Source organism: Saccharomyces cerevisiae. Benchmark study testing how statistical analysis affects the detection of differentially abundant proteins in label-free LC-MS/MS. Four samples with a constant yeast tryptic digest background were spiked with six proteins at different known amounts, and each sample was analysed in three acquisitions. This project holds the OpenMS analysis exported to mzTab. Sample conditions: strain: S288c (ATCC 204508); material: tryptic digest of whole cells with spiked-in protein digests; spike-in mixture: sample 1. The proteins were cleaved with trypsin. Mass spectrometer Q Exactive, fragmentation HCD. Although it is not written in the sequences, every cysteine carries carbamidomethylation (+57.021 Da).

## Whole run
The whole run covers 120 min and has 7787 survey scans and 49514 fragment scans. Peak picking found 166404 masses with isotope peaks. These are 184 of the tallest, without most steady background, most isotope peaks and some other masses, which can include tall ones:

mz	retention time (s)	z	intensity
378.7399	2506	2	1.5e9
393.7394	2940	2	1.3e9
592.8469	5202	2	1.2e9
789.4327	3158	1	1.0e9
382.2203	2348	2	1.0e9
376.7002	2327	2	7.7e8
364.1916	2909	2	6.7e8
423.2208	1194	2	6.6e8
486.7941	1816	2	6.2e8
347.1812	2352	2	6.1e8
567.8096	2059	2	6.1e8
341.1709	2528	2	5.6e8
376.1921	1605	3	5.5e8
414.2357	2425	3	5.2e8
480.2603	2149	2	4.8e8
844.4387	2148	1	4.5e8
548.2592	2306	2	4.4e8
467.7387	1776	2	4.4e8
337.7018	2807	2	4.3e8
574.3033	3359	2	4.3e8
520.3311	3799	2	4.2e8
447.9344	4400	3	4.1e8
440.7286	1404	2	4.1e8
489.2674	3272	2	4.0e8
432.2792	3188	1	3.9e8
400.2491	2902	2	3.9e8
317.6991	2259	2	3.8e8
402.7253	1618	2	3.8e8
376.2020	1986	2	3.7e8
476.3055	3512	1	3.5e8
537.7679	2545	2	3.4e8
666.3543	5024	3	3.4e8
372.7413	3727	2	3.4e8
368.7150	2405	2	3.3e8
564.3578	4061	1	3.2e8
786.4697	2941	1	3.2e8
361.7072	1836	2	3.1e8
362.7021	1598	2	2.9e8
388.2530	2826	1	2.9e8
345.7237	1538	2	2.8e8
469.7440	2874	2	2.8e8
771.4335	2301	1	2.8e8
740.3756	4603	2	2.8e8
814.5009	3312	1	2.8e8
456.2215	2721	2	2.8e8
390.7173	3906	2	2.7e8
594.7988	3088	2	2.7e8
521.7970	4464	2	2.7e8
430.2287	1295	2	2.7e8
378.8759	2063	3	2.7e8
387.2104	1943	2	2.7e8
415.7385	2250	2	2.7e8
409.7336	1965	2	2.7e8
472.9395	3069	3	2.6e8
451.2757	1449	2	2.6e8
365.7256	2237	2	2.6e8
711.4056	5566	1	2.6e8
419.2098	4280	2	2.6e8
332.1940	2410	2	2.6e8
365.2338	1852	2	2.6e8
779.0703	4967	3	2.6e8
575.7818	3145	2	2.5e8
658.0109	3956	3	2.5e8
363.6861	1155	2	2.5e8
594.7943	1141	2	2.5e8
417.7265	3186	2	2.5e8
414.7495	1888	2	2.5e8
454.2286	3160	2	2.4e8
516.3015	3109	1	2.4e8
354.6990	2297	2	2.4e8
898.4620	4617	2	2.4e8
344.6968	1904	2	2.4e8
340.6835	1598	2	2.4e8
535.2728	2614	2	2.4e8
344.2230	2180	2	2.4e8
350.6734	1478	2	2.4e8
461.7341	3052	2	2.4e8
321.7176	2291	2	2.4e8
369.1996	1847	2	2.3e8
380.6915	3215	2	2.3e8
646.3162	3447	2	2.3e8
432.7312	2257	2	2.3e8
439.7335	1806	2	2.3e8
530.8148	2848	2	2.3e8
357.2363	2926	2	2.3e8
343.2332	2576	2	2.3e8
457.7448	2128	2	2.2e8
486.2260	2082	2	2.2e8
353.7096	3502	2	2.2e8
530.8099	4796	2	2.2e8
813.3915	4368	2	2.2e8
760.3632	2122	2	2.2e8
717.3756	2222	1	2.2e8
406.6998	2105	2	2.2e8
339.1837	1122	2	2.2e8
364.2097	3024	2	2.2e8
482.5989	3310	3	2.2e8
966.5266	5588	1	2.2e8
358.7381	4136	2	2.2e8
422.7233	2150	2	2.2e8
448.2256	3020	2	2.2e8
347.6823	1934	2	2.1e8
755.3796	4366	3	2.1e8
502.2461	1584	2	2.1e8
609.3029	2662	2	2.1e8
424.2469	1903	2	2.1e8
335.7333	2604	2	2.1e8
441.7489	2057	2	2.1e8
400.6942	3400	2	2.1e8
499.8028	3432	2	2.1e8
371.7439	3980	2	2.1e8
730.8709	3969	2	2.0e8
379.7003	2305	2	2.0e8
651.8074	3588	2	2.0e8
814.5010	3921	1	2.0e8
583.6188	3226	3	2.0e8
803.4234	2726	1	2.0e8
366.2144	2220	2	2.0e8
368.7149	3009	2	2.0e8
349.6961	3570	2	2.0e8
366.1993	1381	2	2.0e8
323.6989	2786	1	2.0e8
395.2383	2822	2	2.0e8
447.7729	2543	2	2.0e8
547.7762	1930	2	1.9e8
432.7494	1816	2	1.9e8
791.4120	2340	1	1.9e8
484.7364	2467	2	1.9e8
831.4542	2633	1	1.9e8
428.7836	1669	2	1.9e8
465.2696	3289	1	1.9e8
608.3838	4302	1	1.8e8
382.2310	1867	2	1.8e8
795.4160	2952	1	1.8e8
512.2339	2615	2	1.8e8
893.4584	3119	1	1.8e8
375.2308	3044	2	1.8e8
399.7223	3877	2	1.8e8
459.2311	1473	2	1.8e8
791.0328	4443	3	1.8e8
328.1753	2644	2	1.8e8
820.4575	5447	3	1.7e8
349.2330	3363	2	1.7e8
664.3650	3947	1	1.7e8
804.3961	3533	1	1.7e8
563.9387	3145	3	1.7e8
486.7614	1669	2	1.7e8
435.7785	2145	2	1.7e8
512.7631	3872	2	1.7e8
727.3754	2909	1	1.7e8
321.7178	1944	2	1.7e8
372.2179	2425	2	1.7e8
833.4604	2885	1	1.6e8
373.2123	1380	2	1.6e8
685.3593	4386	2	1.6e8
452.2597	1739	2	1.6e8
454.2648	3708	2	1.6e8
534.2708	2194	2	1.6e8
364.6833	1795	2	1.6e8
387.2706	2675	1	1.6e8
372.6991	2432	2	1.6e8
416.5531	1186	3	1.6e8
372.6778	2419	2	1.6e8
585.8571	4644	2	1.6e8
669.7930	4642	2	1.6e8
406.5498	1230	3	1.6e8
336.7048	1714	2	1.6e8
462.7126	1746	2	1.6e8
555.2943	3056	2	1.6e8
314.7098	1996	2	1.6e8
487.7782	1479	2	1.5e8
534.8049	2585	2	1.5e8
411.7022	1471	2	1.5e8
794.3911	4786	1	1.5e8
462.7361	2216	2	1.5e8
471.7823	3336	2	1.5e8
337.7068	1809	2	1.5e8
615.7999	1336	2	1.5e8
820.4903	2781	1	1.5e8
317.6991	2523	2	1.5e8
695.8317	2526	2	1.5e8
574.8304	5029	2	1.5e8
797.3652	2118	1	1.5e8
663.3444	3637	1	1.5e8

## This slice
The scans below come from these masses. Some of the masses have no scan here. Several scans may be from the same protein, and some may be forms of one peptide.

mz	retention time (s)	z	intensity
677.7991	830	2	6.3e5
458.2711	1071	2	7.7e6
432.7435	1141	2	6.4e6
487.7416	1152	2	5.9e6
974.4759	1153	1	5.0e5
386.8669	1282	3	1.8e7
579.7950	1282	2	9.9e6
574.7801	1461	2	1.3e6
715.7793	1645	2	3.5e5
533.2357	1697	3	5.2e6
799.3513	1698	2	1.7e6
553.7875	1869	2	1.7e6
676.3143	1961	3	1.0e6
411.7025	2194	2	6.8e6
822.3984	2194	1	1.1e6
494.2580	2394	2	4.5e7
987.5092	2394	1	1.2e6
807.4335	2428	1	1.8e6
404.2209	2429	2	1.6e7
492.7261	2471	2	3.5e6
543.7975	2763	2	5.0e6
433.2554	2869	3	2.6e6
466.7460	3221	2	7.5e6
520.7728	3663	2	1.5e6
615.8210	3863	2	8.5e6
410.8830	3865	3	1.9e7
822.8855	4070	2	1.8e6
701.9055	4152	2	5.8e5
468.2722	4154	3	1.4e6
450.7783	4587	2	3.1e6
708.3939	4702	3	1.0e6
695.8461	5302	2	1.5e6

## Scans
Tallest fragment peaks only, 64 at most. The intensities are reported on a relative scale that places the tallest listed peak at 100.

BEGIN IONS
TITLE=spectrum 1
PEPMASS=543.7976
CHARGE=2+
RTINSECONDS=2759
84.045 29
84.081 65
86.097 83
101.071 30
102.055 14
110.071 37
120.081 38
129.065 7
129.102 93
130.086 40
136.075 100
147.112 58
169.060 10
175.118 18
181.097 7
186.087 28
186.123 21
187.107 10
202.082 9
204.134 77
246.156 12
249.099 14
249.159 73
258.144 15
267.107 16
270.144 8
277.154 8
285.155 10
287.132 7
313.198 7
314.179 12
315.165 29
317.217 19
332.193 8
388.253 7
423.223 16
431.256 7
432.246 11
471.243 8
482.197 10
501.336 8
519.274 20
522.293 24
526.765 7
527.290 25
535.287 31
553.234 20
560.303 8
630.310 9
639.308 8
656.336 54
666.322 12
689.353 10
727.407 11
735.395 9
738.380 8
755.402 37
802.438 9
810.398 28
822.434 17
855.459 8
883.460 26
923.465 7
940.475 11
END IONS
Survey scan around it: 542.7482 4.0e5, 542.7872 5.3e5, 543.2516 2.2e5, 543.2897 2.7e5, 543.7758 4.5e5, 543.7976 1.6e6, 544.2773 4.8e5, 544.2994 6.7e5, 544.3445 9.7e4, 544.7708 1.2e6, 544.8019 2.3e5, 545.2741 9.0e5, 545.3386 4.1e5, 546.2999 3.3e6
Peak assignments: no ion series assigned
Sequence: unidentified

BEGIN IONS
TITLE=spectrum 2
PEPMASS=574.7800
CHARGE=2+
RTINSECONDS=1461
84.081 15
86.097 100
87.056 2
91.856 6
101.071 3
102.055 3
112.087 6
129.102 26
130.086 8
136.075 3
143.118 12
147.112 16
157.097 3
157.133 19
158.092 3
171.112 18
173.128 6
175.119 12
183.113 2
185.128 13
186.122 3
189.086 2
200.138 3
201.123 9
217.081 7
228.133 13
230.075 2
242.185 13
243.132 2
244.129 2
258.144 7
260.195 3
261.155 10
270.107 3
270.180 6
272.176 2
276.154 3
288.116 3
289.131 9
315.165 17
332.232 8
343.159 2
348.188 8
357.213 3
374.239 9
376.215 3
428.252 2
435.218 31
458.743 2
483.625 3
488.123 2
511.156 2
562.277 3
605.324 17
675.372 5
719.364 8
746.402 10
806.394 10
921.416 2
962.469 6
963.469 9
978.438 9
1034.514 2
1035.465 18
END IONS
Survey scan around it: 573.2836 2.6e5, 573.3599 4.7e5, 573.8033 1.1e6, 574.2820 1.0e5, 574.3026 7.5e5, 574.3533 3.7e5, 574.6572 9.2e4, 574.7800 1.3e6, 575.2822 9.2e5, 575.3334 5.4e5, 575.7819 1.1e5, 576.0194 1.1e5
Peak assignments: 147.11 = y1 +K, 261.16 = y3 +GG, 348.19 = y4 +S, 435.22 = y5 +S, 605.32 = y7 +GI, 719.36 = y8 +N, 806.39 = y9 +S, 921.42 = y10 +D, 978.44 = y11 +G, 1035.47 = y12 +G, 171.11 = b2 +LG, 228.13 = b3 +G, 343.16 = b4 +D, 129.10 = y1-H2O, 130.09 = y1-NH3, 186.12 = y2-H2O, 244.13 = y3-NH3, 143.12 = a2, 200.14 = a3, 315.17 = a4, 173.13 = internal IS-CO, 183.11 = internal IS-H2O, 201.12 = internal IS, 230.08 = internal GGD, 258.14 = internal GIS, 84.08 = Imm-K-NH3, 86.10 = Imm-L/I, 87.06 = Imm-N
Sequence: LGGDSNGISSGGK
Estimated probability: 99%
From: AP-1 complex subunit beta-1 (APL2, P36000)

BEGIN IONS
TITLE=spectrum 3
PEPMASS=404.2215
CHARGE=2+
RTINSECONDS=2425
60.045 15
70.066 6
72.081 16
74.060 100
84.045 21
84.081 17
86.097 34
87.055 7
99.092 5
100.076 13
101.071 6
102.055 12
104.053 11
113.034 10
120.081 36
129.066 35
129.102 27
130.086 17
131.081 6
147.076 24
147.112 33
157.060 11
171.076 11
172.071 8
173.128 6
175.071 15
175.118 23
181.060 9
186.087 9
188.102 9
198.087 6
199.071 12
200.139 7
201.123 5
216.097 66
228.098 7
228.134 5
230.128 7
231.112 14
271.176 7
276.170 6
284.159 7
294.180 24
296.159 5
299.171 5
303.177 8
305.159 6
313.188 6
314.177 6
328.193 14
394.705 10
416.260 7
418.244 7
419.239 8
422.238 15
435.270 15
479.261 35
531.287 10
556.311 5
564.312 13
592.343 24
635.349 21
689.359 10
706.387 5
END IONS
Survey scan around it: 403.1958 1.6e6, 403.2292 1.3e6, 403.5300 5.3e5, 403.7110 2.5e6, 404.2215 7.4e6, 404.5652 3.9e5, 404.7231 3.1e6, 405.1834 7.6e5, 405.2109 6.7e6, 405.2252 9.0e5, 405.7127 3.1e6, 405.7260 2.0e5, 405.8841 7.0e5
Peak assignments: 147.11 = y1 +K, 294.18 = y2 +F, 422.24 = y4 +GA, 479.26 = y5 +G, 592.34 = y6 +L, 706.39 = y7 +N, 216.10 = b2 +TN, 129.10 = y1-H2O, 130.09 = y1-NH3, 276.17 = y2-H2O, 689.36 = y7-NH3, 198.09 = b2-H2O, 199.07 = b2-NH3, 74.06 = a1, 188.10 = a2, 101.07 = internal GA-CO, 129.07 = internal GA, 186.09 = internal GGA, 200.14 = internal NL-CO, 228.13 = internal NL, 299.17 = internal LGGA, 84.08 = Imm-K-NH3, 86.10 = Imm-L/I, 87.06 = Imm-N, 120.08 = Imm-F
Sequence: TNLGGAFK
Estimated probability: 99%
From: Eukaryotic translation initiation factor 3 subunit J (HCR1, Q05775)

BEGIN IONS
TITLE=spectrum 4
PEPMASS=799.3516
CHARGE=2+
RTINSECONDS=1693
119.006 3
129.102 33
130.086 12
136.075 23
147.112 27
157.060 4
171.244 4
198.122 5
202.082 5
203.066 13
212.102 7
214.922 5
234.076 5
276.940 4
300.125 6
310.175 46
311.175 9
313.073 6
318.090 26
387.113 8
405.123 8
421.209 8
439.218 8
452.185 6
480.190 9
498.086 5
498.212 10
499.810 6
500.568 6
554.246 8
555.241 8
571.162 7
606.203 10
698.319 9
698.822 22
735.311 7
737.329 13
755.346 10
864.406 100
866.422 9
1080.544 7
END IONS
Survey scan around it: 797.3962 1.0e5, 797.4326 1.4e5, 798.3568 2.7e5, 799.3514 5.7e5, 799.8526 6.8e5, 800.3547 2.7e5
Peak assignments: 147.11 = y1 +K, 310.18 = y2 +Y, 439.22 = y3 +E, 554.25 = y4 +D, 864.41 = y7 +PNV, 698.32 = y12++, 203.07 = b2 +SD, 318.09 = b3 +D, 405.12 = b4 +S, 606.20 = b6 +NS, 129.10 = y1-H2O, 130.09 = y1-NH3, 421.21 = y3-H2O, 387.11 = b4-H2O, 202.08 = internal SN, 212.10 = internal PN, 555.24 = internal PNVDE, 136.08 = Imm-Y
Sequence: SDDSNSKPNVDEYK
Estimated probability: 99%
From: Ubiquitin-activating enzyme E1 1 (UBA1, P22515)

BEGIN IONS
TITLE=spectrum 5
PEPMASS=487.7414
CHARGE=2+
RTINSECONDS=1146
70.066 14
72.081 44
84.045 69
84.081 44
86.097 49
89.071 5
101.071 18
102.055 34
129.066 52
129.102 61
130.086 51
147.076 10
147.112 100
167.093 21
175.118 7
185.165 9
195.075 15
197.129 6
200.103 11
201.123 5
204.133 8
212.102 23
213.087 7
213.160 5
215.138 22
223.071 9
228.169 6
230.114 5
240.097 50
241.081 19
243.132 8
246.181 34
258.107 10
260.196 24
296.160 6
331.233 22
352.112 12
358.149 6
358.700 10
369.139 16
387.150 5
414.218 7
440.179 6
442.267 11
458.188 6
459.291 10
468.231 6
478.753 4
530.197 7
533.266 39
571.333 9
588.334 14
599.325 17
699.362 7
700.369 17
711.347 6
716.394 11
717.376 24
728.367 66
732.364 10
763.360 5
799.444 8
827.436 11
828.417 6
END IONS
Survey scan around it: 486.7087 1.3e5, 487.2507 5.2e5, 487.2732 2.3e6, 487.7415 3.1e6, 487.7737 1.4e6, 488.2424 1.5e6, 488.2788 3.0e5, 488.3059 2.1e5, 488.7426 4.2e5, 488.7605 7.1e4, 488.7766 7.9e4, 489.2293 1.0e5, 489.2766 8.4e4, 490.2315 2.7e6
Peak assignments: 147.11 = y1 +K, 260.20 = y2 +L, 331.23 = y3 +A, 459.29 = y4 +Q, 588.33 = y5 +E, 717.38 = y6 +E, 258.11 = b2 +EQ, 387.15 = b3 +E, 129.10 = y1-H2O, 130.09 = y1-NH3, 442.27 = y4-NH3, 699.36 = y6-H2O, 414.22 = y7-H2O++, 240.10 = b2-H2O, 241.08 = b2-NH3, 369.14 = b3-H2O, 102.06 = a1, 230.11 = a2, 458.19 = internal EEQA, 84.05 = Imm-E-H2O, 84.08 = Imm-K-NH3, 86.10 = Imm-L/I, 101.07 = Imm-Q
Sequence: EQEEQALK
Estimated probability: 99%
From: Eukaryotic translation initiation factor 3 subunit J (HCR1, Q05775)

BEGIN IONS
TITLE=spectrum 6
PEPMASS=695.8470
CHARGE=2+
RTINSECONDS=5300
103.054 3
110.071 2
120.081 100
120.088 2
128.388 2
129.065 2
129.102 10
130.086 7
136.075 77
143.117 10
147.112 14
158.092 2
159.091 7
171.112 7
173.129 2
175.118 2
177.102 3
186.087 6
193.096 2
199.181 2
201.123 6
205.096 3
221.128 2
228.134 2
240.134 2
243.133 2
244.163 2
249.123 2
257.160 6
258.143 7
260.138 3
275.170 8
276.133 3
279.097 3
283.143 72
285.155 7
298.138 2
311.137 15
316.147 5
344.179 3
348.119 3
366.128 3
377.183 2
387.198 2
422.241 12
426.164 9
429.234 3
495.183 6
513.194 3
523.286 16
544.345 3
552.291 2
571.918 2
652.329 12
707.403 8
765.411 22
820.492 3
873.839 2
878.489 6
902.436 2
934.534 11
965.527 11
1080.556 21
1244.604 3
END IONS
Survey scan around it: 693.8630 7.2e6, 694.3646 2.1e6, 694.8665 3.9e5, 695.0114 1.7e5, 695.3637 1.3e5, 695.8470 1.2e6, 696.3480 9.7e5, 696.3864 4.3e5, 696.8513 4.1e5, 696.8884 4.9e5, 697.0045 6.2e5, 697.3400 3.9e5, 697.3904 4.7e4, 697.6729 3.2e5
Peak assignments: 147.11 = y1 +K, 275.17 = y2 +Q, 422.24 = y3 +F, 523.29 = y4 +T, 652.33 = y5 +E, 765.41 = y6 +L, 878.49 = y7 +I, 965.53 = y8 +S, 1080.56 = y9 +D, 311.14 = b2 +FY, 426.16 = b3 +D, 513.19 = b4 +S, 129.10 = y1-H2O, 130.09 = y1-NH3, 257.16 = y2-H2O, 258.14 = y2-NH3, 495.18 = b4-H2O, 283.14 = a2, 173.13 = internal SI-CO, 201.12 = internal SI, 221.13 = internal TF-CO, 243.13 = internal LE, 249.12 = internal TF, 276.13 = internal FQ, 279.10 = internal YD, 298.14 = internal DSI-H2O, 316.15 = internal DSI, 344.18 = internal LET, 348.12 = internal YDS-H2O, 366.13 = internal YDS, 377.18 = internal TFQ, 429.23 = internal DSIL, 120.08 = Imm-F, 136.08 = Imm-Y
Sequence: FYDSILETFQK
Estimated probability: 99%
From: tRNA threonylcarbamoyladenosine dehydratase 1 (TCD1, P38756)

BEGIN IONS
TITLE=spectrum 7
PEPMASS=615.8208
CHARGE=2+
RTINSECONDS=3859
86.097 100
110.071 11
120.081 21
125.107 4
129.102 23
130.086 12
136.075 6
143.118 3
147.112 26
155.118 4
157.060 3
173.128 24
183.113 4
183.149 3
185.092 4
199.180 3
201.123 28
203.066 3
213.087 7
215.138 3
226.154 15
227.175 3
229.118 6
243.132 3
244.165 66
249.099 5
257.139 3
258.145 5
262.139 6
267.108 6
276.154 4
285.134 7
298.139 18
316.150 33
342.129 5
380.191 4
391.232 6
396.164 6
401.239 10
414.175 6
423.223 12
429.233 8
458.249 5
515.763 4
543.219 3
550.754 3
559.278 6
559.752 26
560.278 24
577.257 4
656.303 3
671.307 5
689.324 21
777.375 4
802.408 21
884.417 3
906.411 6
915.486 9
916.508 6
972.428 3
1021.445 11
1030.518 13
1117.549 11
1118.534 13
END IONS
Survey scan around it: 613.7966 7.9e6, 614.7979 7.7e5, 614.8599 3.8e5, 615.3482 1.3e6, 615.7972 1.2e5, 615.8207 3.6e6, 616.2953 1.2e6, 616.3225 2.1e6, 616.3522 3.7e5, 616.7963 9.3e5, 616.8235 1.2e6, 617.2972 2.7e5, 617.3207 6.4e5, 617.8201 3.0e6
Peak assignments: 147.11 = y1 +K, 276.15 = y2 +E, 423.22 = y3 +F, 560.28 = y4 +H, 689.32 = y5 +E, 802.41 = y6 +I, 915.49 = y7 +L, 458.25 = y7++, 1030.52 = y8 +D, 515.76 = y8++, 1117.55 = y9 +S, 559.28 = y9++, 201.12 = b2 +LS, 316.15 = b3 +D, 429.23 = b4 +L, 129.10 = y1-H2O, 130.09 = y1-NH3, 258.15 = y2-H2O, 671.31 = y5-H2O, 183.11 = b2-H2O, 298.14 = b3-H2O, 173.13 = a2, 401.24 = a4, 199.18 = internal LI-CO, 203.07 = internal SD, 215.14 = internal IE-CO, 227.18 = internal LI, 229.12 = internal DL, 243.13 = internal IE, 249.10 = internal EH-H2O, 257.14 = internal HF-CO, 267.11 = internal EH, 285.13 = internal HF, 380.19 = internal IEH, 396.16 = internal EHF-H2O, 414.18 = internal EHF, 543.22 = internal EHFE, 86.10 = Imm-L/I, 110.07 = Imm-H, 120.08 = Imm-F
Sequence: LSDLIEHFEK
Estimated probability: 99%
From: Ubiquitin-activating enzyme E1 1 (UBA1, P22515)

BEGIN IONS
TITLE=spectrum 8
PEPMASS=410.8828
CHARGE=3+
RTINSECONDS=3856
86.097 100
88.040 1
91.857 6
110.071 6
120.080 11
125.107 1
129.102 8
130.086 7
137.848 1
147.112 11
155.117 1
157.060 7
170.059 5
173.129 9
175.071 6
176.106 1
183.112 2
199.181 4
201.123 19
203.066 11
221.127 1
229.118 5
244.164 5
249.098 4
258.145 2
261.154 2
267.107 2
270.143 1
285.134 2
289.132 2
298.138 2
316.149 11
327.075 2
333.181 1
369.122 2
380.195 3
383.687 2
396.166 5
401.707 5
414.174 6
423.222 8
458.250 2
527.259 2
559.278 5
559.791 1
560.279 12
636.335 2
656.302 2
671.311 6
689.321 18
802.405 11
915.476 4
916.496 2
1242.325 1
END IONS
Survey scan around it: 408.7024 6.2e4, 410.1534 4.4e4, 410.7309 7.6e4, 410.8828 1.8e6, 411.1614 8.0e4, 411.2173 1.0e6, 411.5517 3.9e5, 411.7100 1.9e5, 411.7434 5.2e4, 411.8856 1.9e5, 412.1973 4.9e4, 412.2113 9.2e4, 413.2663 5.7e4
Same neutral mass as scan 7, at another charge and at about the same time. The peaks in common include that scan's b3, y1, y3, y4, y5, y6, y7++ and y9++.
Peak assignments: 147.11 = y1 +K, 423.22 = y3 +FE, 560.28 = y4 +H, 689.32 = y5 +E, 802.41 = y6 +I, 401.71 = y6++, 458.25 = y7++ +L, 559.28 = y9++ +SD, 201.12 = b2 +LS, 316.15 = b3 +D, 129.10 = y1-H2O, 130.09 = y1-NH3, 258.15 = y2-H2O, 671.31 = y5-H2O, 183.11 = b2-H2O, 298.14 = b3-H2O, 173.13 = a2, 175.07 = internal SD-CO, 203.07 = internal SD, 229.12 = internal DL, 249.10 = internal EH-H2O, 267.11 = internal EH, 285.13 = internal HF, 396.17 = internal EHF-H2O, 414.17 = internal EHF, 527.26 = internal IEHF, 86.10 = Imm-L/I, 88.04 = Imm-D, 110.07 = Imm-H, 120.08 = Imm-F
Sequence: LSDLIEHFEK
Estimated probability: 99%
From: Ubiquitin-activating enzyme E1 1 (UBA1, P22515)

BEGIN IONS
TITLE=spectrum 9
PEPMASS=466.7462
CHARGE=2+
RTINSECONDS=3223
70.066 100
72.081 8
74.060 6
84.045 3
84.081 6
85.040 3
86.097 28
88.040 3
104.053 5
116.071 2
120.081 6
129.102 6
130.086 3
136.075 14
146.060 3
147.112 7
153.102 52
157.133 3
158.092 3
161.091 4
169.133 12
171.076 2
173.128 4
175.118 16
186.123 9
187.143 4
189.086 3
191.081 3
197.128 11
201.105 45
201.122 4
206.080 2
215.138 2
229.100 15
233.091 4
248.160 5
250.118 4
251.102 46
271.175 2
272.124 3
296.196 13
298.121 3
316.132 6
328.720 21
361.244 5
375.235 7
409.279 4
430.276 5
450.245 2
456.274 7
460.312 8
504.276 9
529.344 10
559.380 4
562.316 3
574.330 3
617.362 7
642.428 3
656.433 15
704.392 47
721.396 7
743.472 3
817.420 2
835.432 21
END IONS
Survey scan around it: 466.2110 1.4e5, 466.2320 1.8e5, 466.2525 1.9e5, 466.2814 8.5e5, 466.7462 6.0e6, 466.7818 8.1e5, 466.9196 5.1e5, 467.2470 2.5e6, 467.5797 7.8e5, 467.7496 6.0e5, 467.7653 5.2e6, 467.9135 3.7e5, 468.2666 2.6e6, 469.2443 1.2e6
Peak assignments: 175.12 = y1 +R, 375.24 = y3 +SI, 504.28 = y4 +E, 617.36 = y5 +I, 704.39 = y6 +S, 835.43 = y7 +M, 229.10 = b2 +PM, 316.13 = b3 +S, 158.09 = y1-NH3, 271.18 = y2-NH3, 817.42 = y7-H2O, 298.12 = b3-H2O, 201.11 = a2, 173.13 = internal SI-CO, 201.12 = internal SI, 70.07 = Imm-P, 84.05 = Imm-E-H2O, 86.10 = Imm-L/I, 104.05 = Imm-M
Sequence: PMSIESIR
Estimated probability: 99%
From: Eukaryotic translation initiation factor 3 subunit J (HCR1, Q05775)

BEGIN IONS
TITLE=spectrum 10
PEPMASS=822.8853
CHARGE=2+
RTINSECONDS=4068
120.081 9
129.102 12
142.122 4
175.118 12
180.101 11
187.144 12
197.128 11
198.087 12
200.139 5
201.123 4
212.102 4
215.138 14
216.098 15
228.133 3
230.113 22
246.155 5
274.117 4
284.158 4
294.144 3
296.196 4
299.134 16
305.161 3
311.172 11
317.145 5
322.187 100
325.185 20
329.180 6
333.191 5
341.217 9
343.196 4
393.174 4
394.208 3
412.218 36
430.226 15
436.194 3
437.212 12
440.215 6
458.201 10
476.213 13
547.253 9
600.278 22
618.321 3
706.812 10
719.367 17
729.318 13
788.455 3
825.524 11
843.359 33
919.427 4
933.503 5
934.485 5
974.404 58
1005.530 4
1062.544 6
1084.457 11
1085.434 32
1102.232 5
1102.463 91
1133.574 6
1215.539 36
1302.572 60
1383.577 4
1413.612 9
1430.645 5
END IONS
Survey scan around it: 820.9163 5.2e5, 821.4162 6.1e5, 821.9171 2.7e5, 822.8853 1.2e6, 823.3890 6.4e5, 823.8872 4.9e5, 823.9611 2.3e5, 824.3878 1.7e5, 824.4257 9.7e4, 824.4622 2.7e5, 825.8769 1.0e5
Peak assignments: 175.12 = y1 +R, 322.19 = y2 +F, 437.21 = y3 +D, 600.28 = y4 +Y, 729.32 = y5 +E, 843.36 = y6 +N, 974.40 = y7 +M, 1102.46 = y8 +Q, 1215.54 = y9 +I, 1302.57 = y10 +S, 1430.65 = y11 +Q, 215.14 = b2 +IT, 343.20 = b3 +Q, 430.23 = b4 +S, 305.16 = y2-NH3, 1084.46 = y8-H2O, 1085.43 = y8-NH3, 1413.61 = y11-NH3, 706.81 = y11-H2O++, 197.13 = b2-H2O, 325.19 = b3-H2O, 412.22 = b4-H2O, 187.14 = a2, 198.09 = internal QS-H2O, 201.12 = internal SI, 212.10 = internal TQ-H2O, 216.10 = internal QS, 230.11 = internal TQ, 299.13 = internal TQS-H2O, 311.17 = internal QSI-H2O, 317.15 = internal TQS, 329.18 = internal QSI, 120.08 = Imm-F
Sequence: ITQSIQMNEYDFR
Estimated probability: 99%
From: Replication factor A protein 1 (RFA1, P22336)

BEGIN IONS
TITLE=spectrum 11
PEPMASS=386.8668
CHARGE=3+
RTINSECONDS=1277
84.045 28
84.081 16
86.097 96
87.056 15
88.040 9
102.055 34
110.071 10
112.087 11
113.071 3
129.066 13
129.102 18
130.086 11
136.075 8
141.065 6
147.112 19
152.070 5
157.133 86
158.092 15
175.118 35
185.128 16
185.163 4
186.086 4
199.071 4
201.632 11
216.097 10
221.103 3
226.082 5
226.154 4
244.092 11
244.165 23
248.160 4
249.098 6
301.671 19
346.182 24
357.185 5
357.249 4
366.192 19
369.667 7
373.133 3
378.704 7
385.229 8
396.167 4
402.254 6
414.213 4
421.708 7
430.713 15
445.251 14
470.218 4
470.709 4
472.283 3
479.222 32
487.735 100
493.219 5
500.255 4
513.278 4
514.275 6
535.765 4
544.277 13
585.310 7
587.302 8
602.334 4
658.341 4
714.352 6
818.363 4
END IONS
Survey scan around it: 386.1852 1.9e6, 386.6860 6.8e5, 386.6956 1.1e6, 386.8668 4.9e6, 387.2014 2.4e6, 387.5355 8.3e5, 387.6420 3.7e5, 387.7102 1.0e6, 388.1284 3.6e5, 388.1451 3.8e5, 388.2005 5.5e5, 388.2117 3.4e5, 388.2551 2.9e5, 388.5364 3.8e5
Peak assignments: 175.12 = y1 +R, 402.25 = y3 +AR, 201.63 = y3++, 602.33 = y5 +AE, 301.67 = y5++, 366.19 = y6++ +E, 430.71 = y7++ +E, 487.74 = y8++ +N, 544.28 = y9++ +L, 185.13 = b2 +AL, 158.09 = y1-NH3, 385.23 = y3-NH3, 514.28 = y4-NH3, 585.31 = y5-NH3, 714.35 = y6-NH3, 357.19 = y6-H2O++, 421.71 = y7-H2O++, 479.22 = y8-NH3++, 535.77 = y9-NH3++, 157.13 = a2, 216.10 = internal NE-CO, 226.08 = internal NE-H2O, 244.09 = internal NE, 373.13 = internal NEE, 84.05 = Imm-E-H2O, 86.10 = Imm-L/I, 87.06 = Imm-N, 102.06 = Imm-E, 112.09 = Imm-R-NH3
Sequence: ALNEEAEARR
Estimated probability: 99%
From: Large ribosomal subunit protein eL19A (RPL19A, P0CX82)

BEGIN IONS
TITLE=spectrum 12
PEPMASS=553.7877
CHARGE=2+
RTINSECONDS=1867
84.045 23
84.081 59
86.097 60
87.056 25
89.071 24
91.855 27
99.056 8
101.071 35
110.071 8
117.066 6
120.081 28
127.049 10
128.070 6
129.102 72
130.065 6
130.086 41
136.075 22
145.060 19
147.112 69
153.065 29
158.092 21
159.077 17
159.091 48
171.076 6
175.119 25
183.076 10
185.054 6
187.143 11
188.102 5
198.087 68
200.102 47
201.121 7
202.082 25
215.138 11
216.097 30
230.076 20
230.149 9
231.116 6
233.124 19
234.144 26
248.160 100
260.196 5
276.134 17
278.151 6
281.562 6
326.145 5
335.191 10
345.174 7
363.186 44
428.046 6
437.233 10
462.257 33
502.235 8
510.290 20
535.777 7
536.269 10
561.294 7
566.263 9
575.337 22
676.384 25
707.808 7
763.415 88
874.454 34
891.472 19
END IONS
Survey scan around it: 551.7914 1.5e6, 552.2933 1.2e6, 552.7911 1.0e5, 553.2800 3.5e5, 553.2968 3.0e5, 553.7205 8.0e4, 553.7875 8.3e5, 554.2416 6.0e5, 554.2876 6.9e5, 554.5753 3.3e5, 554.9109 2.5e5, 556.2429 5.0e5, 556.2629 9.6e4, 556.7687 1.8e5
Peak assignments: 147.11 = y1 +K, 248.16 = y2 +T, 363.19 = y3 +D, 462.26 = y4 +V, 575.34 = y5 +L, 676.38 = y6 +T, 763.42 = y7 +S, 891.47 = y8 +Q, 145.06 = b2 +GS, 216.10 = b3 +A, 129.10 = y1-H2O, 130.09 = y1-NH3, 230.15 = y2-H2O, 345.17 = y3-H2O, 874.45 = y8-NH3, 437.23 = y8-H2O++, 127.05 = b2-H2O, 198.09 = b3-H2O, 326.15 = b4-H2O, 117.07 = a2, 188.10 = a3, 159.08 = internal SA, 187.14 = internal TL-CO, 200.10 = internal AQ, 215.14 = internal TL, 84.05 = Imm-Q-NH3, 84.08 = Imm-K-NH3, 86.10 = Imm-L/I, 101.07 = Imm-Q
Sequence: GSAQSTLVDTK
Estimated probability: 99%
From: Flippase kinase 1 (FPK1, P53739)

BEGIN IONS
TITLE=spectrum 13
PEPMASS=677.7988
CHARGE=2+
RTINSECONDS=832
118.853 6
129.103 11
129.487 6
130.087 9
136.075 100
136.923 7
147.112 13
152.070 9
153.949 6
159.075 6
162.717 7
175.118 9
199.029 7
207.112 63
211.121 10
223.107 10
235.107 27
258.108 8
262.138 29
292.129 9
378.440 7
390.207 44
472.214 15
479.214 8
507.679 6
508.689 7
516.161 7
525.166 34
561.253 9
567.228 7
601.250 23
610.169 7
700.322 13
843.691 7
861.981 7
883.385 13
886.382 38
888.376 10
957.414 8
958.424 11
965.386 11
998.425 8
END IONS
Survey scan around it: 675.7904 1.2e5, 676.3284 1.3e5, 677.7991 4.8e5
Peak assignments: 175.12 = y1 +R, 390.21 = y3 +QS, 883.39 = y7, 998.43 = y8 +D, 472.21 = b4, 965.39 = b8, 211.12 = b2-NH3, 136.08 = Imm-Y
Sequence: AREDTYNDQSR
Estimated probability: 90%
From: Replication factor A protein 1 (RFA1, P22336)

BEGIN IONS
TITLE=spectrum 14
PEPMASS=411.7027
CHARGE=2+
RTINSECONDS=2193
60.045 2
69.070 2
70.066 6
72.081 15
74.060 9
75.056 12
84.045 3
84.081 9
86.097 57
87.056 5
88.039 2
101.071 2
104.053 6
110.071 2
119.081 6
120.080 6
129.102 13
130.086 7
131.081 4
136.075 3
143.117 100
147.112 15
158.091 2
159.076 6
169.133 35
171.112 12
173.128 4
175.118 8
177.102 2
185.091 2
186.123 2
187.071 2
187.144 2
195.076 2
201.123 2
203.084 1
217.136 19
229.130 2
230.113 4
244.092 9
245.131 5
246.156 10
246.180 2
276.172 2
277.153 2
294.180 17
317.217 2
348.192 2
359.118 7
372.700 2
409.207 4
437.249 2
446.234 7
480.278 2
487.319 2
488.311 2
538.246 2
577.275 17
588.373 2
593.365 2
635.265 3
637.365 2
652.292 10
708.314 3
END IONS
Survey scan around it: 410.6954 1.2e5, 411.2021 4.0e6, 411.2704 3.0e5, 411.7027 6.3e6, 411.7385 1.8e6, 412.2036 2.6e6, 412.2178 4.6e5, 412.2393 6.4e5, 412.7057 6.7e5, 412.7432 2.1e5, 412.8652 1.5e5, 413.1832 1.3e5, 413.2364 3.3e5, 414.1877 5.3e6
Peak assignments: 147.11 = y1 +K, 294.18 = y2 +F, 409.21 = y3 +D, 538.25 = y4 +E, 652.29 = y5 +N, 171.11 = b2 +GI, 129.10 = y1-H2O, 130.09 = y1-NH3, 276.17 = y2-H2O, 277.15 = y2-NH3, 635.27 = y5-NH3, 143.12 = a2, 244.09 = internal NE, 359.12 = internal NED, 84.05 = Imm-E-H2O, 84.08 = Imm-K-NH3, 86.10 = Imm-L/I, 87.06 = Imm-N, 88.04 = Imm-D, 120.08 = Imm-F
Sequence: GINEDFK
Estimated probability: 99%
From: Protein arginine N-methyltransferase SFM1 (SFM1, Q12314)

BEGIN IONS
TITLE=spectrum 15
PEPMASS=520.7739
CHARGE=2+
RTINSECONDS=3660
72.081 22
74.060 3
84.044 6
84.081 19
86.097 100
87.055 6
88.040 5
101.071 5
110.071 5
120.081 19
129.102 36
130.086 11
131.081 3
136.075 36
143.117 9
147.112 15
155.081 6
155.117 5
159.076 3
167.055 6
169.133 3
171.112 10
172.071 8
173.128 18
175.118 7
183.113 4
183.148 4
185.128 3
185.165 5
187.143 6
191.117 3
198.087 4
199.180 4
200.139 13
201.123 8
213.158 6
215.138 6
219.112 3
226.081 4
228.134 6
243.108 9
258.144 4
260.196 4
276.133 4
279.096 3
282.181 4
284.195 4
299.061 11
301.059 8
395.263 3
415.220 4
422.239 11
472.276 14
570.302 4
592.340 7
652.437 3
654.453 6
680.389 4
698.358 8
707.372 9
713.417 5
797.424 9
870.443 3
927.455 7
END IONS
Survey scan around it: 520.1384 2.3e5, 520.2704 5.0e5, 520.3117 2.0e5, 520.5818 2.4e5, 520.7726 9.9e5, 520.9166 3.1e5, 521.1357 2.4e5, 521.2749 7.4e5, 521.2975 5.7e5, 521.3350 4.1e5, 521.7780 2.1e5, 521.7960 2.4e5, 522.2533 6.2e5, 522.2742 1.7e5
Peak assignments: 147.11 = y1 +K, 422.24 = y3 +FQ, 592.34 = y5 +AV, 707.37 = y6 +D, 927.46 = y8 +GY, 171.11 = b2 +LG, 129.10 = y1-H2O, 130.09 = y1-NH3, 258.14 = y2-NH3, 143.12 = a2, 276.13 = internal FQ, 279.10 = internal YD, 72.08 = Imm-V, 84.04 = Imm-Q-NH3, 84.08 = Imm-K-NH3, 86.10 = Imm-L/I, 88.04 = Imm-D, 101.07 = Imm-Q, 120.08 = Imm-F, 136.08 = Imm-Y
Sequence: LGYDAVFQK
Estimated probability: 90%
From: Histone acetyltransferase type B catalytic subunit (HAT1, Q12341)

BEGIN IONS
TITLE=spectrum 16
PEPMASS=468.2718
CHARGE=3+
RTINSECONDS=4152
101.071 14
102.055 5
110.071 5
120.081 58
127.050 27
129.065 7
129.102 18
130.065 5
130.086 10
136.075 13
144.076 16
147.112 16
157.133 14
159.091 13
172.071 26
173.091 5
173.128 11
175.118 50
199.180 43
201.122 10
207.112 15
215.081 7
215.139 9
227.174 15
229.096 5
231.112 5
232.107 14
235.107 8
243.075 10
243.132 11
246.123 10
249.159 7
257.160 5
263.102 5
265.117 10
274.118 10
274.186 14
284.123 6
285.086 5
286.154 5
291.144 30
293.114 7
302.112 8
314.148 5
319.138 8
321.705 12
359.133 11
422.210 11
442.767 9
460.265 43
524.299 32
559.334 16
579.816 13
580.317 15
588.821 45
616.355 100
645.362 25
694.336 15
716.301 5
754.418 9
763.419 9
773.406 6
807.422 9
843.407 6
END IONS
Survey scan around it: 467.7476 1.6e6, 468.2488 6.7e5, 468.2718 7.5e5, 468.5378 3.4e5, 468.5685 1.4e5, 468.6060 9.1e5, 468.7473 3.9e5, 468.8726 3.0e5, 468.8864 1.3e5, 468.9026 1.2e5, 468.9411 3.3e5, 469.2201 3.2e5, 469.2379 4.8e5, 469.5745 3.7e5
Peak assignments: 175.12 = y1 +R, 321.71 = y5++, 442.77 = y7++ +IE, 524.30 = y8++ +Y, 588.82 = y9++ +E, 645.36 = y10++ +L, 227.17 = b2 +IL, 754.42 = y6-NH3, 579.82 = y9-H2O++, 199.18 = a2, 102.06 = Imm-E, 136.08 = Imm-Y, 580.32 = y9-H2O++ iso1
Sequence: ILEYIETPLRR
Estimated probability: 99%
From: AP-1 complex subunit beta-1 (APL2, P36000)

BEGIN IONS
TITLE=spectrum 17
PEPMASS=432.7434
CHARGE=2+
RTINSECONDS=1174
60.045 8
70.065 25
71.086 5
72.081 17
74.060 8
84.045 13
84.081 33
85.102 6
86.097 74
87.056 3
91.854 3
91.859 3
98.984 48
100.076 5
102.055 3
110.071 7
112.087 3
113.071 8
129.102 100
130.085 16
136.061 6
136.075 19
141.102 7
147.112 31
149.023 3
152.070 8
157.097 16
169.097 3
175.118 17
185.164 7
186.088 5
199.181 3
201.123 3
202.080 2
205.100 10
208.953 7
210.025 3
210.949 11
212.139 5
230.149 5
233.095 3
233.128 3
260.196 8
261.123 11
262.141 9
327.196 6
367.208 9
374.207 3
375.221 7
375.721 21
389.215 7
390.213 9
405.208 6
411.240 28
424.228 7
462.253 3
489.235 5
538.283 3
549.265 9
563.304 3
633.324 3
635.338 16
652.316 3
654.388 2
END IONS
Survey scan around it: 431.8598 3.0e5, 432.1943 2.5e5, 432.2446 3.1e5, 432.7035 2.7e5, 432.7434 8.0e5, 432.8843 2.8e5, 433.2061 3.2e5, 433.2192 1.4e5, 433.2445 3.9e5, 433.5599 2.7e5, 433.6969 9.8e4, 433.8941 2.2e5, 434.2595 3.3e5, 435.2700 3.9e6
Peak assignments: 147.11 = y1 +K, 262.14 = y2 +D, 375.22 = y3 +L, 538.28 = y4 +Y, 635.34 = y5 +P, 230.15 = b2 +TK, 327.20 = b3 +P, 129.10 = y1-H2O, 130.09 = y1-NH3, 212.14 = b2-H2O, 74.06 = a1, 424.23 = precursor-NH3++, 374.21 = internal PYL, 389.22 = internal KPY, 489.24 = internal PYLD, 70.07 = Imm-P, 84.08 = Imm-K-NH3, 86.10 = Imm-L/I, 136.08 = Imm-Y
Sequence: TKPYLDK
Estimated probability: 99%
From: Reticulon-like protein 1 (RTN1, Q04947)

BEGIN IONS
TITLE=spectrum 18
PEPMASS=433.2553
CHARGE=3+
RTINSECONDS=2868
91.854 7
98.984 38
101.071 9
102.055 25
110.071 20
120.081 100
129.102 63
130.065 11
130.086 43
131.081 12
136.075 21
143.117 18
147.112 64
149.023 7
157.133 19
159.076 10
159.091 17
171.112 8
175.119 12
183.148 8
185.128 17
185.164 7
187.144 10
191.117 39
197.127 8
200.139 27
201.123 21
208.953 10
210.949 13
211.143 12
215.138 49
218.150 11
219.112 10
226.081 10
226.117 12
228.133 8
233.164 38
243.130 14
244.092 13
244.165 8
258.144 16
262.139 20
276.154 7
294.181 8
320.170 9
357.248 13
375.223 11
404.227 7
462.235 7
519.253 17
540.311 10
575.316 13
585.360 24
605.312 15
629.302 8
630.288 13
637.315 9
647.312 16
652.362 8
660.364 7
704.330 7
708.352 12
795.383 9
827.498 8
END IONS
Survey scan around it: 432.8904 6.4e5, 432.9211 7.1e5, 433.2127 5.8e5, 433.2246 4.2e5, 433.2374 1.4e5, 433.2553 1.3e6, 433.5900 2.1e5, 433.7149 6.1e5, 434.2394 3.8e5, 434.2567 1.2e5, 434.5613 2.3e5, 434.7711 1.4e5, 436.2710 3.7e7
Peak assignments: 147.11 = y1 +K, 262.14 = y2 +D, 375.22 = y3 +I, 585.36 = y5 +PL, 827.50 = y7 +NK, 243.13 = b2 +LE, 129.10 = y1-H2O, 130.09 = y1-NH3, 215.14 = a2, 102.06 = Imm-E
Sequence: LENINKPLIDK isolated at M+1
Estimated probability: 99%
From: Type 2A phosphatase-associated protein 42 (TAP42, Q04372)

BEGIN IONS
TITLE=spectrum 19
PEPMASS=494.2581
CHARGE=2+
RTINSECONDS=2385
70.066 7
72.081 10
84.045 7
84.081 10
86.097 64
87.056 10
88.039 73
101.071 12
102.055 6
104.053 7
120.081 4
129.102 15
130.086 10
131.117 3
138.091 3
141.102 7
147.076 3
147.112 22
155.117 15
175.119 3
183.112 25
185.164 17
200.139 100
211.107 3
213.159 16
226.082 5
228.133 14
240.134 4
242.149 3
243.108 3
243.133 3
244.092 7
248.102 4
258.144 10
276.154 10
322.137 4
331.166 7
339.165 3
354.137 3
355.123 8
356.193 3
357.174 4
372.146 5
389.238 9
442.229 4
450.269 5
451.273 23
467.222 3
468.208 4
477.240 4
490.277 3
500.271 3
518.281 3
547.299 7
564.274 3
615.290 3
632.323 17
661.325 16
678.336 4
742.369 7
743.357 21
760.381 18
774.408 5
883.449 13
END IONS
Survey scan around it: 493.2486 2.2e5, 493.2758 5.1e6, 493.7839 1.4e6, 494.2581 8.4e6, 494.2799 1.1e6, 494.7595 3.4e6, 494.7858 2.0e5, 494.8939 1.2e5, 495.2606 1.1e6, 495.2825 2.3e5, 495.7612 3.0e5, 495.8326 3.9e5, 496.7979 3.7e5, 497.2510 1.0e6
Peak assignments: 147.11 = y1 +K, 276.15 = y2 +E, 389.24 = y3 +L, 518.28 = y4 +E, 632.32 = y5 +N, 760.38 = y6 +Q, 228.13 = b2 +NL, 356.19 = b3 +Q, 129.10 = y1-H2O, 130.09 = y1-NH3, 258.14 = y2-H2O, 500.27 = y4-H2O, 742.37 = y6-H2O, 743.36 = y6-NH3, 211.11 = b2-NH3, 339.17 = b3-NH3, 87.06 = a1, 200.14 = a2, 226.08 = internal NE-H2O, 242.15 = internal LQ, 243.11 = internal QN, 243.13 = internal EL, 244.09 = internal NE, 357.17 = internal NEL, 84.05 = Imm-E-H2O, 84.08 = Imm-K-NH3, 86.10 = Imm-L/I, 101.07 = Imm-Q, 102.06 = Imm-E
Sequence: NLQNELEK
Estimated probability: 99%
From: Reticulon-like protein 1 (RTN1, Q04947)

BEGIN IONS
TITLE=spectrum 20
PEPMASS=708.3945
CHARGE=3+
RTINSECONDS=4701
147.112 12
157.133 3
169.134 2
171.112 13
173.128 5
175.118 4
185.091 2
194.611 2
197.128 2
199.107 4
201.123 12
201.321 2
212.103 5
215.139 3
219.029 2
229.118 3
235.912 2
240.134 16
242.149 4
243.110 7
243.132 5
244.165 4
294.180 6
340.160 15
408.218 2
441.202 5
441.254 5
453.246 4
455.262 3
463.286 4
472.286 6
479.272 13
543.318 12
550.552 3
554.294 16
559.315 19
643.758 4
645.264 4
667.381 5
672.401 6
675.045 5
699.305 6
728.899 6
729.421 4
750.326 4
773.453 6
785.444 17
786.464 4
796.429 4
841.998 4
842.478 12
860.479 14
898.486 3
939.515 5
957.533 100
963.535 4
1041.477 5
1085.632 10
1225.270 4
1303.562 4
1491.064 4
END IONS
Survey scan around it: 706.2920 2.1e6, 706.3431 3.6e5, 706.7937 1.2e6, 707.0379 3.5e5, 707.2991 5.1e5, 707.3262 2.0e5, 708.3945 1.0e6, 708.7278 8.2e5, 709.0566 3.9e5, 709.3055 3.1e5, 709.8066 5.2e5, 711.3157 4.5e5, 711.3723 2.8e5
Peak assignments: 175.12 = y1 +R, 472.29 = y4 +PLS, 559.32 = y5 +S, 672.40 = y6 +L, 773.45 = y7 +T, 860.48 = y8 +S, 957.53 = y9 +P, 479.27 = y9++, 1085.63 = y10 +K, 543.32 = y10++, 728.90 = y13++ +ELE, 785.44 = y14++ +I, 842.00 = y15++ +I, 199.11 = b2 +TP, 441.20 = b4 +NQ, 554.29 = b5 +I, 667.38 = b6 +I, 796.43 = b7 +E, 455.26 = y4-NH3, 842.48 = y8-H2O, 939.52 = y9-H2O, 171.11 = a2, 173.13 = internal LS-CO, 185.09 = internal PS, 197.13 = internal TL-H2O, 201.12 = internal LS, 212.10 = internal PN, 215.14 = internal TL, 242.15 = internal QI, 243.11 = internal NQ, 243.13 = internal IE, 340.16 = internal PNQ, 453.25 = internal PNQI
Sequence: TPNQIIELEKPSTLSPLSR
Estimated probability: 99%
From: Protein STE5 (STE5, P32917)

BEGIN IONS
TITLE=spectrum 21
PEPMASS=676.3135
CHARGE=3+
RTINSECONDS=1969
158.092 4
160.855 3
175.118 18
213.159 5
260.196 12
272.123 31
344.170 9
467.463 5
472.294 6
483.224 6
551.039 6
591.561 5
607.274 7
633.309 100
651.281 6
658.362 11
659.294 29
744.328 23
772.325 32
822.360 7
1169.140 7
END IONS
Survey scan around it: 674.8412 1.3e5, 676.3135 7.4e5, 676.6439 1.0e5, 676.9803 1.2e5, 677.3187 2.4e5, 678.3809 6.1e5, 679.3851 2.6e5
Peak assignments: no ion series assigned
Sequence: no reliable match

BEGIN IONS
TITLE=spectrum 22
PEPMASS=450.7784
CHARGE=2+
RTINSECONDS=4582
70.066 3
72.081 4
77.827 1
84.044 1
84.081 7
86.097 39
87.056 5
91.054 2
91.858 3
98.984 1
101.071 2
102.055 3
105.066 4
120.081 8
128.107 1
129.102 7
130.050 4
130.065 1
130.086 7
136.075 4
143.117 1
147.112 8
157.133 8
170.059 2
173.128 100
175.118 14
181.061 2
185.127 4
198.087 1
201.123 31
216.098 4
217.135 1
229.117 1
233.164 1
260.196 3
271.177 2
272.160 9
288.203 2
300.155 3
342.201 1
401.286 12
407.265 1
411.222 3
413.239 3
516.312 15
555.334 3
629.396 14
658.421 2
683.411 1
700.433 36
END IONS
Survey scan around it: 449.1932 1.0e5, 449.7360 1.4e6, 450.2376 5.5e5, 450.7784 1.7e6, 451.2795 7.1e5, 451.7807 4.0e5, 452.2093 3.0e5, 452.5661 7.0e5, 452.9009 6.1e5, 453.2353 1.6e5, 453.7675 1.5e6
Peak assignments: 175.12 = y1 +R, 288.20 = y2 +I, 401.29 = y3 +L, 516.31 = y4 +D, 629.40 = y5 +I, 700.43 = y6 +A, 407.27 = y7++ +L, 201.12 = b2 +SL, 272.16 = b3 +A, 271.18 = y2-NH3, 683.41 = y6-NH3, 173.13 = a2, 157.13 = internal LA-CO, 185.13 = internal LA, 229.12 = internal ID, 300.16 = internal AID, 342.20 = internal IDL, 413.24 = internal LAID, 86.10 = Imm-L/I
Sequence: SLAIDLIR
Estimated probability: 99%
From: Eukaryotic translation initiation factor 3 subunit J (HCR1, Q05775)

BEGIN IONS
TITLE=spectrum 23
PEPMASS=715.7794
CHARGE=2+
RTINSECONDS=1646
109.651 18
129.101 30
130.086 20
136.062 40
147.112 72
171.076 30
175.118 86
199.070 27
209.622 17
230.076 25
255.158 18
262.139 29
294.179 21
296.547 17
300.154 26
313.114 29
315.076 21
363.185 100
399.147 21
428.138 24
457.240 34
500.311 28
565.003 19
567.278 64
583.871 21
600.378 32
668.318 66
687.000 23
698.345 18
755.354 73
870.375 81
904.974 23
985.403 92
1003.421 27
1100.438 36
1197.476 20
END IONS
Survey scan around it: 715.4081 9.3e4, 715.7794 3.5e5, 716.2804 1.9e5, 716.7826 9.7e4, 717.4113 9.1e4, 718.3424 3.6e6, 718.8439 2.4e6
Peak assignments: 147.11 = y1 +K, 262.14 = y2 +D, 363.19 = y3 +T, 567.28 = y5 +GF, 668.32 = y6 +T, 755.35 = y7 +S, 870.38 = y8 +D, 985.40 = y9 +D, 1100.44 = y10 +D, 129.10 = y1-H2O, 130.09 = y1-NH3, 199.07 = b2-H2O, 313.11 = b3-H2O, 428.14 = b4-H2O, 230.08 = internal ND
Sequence: ESNDDDSTGFTDK
Estimated probability: 99%
From: Type 2A phosphatase-associated protein 42 (TAP42, Q04372)

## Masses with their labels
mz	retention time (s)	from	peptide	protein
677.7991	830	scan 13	AREDTYNDQSR	RFA1
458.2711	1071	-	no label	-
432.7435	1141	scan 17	TKPYLDK	RTN1
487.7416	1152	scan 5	EQEEQALK	HCR1
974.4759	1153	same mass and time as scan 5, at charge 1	EQEEQALK	HCR1
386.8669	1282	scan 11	ALNEEAEARR	RPL19A
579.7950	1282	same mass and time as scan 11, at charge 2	ALNEEAEARR	RPL19A
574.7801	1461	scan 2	LGGDSNGISSGGK	APL2
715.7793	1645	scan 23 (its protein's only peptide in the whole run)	ESNDDDSTGFTDK	TAP42 (rests on one peptide)
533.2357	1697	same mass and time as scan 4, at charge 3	SDDSNSKPNVDEYK	UBA1
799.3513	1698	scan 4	SDDSNSKPNVDEYK	UBA1
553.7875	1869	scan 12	GSAQSTLVDTK	FPK1
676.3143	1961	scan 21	no label	-
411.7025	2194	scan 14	GINEDFK	SFM1
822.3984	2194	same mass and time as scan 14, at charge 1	GINEDFK	SFM1
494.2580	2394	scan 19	NLQNELEK	RTN1
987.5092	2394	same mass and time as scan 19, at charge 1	NLQNELEK	RTN1
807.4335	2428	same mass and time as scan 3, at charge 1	TNLGGAFK	HCR1
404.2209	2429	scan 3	TNLGGAFK	HCR1
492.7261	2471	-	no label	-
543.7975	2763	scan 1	no label	-
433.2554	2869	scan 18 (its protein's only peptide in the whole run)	LENINKPLIDK isolated at M+1	TAP42 (rests on one peptide)
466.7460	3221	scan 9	PMSIESIR	HCR1
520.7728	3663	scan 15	LGYDAVFQK	HAT1
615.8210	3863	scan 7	LSDLIEHFEK	UBA1
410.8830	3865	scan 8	LSDLIEHFEK	UBA1
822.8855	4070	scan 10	ITQSIQMNEYDFR	RFA1
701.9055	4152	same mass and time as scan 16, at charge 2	ILEYIETPLRR	APL2
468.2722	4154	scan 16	ILEYIETPLRR	APL2
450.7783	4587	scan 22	SLAIDLIR	HCR1
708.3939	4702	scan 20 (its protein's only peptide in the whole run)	TPNQIIELEKPSTLSPLSR	STE5 (rests on one peptide)
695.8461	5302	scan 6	FYDSILETFQK	TCD1

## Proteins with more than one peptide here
- Scans 2 and 16: 2 peptides of AP-1 complex subunit beta-1 (APL2, P36000). These scans cover residues 131-141 and 695-707 of its 726 residues.
- Scans 3, 5, 9 and 22: 4 peptides of Eukaryotic translation initiation factor 3 subunit J (HCR1, Q05775). These scans cover residues 119-126, 175-182, 187-194 and 237-244 of its 265 residues.
- Scans 4, 7 and 8: 2 peptides of Ubiquitin-activating enzyme E1 1 (UBA1, P22515). These scans cover residues 746-759 and 939-948 of its 1024 residues.
- Scans 10 and 13: 2 peptides of Replication factor A protein 1 (RFA1, P22336). These scans cover residues 566-578 and 581-591 of its 621 residues.
- Scans 17 and 19: 2 peptides of Reticulon-like protein 1 (RTN1, Q04947). These scans cover residues 197-203 and 285-292 of its 295 residues.
- Scans 18 and 23: 2 peptides of Type 2A phosphatase-associated protein 42 (TAP42, Q04372). These scans cover residues 250-273 of its 366 residues.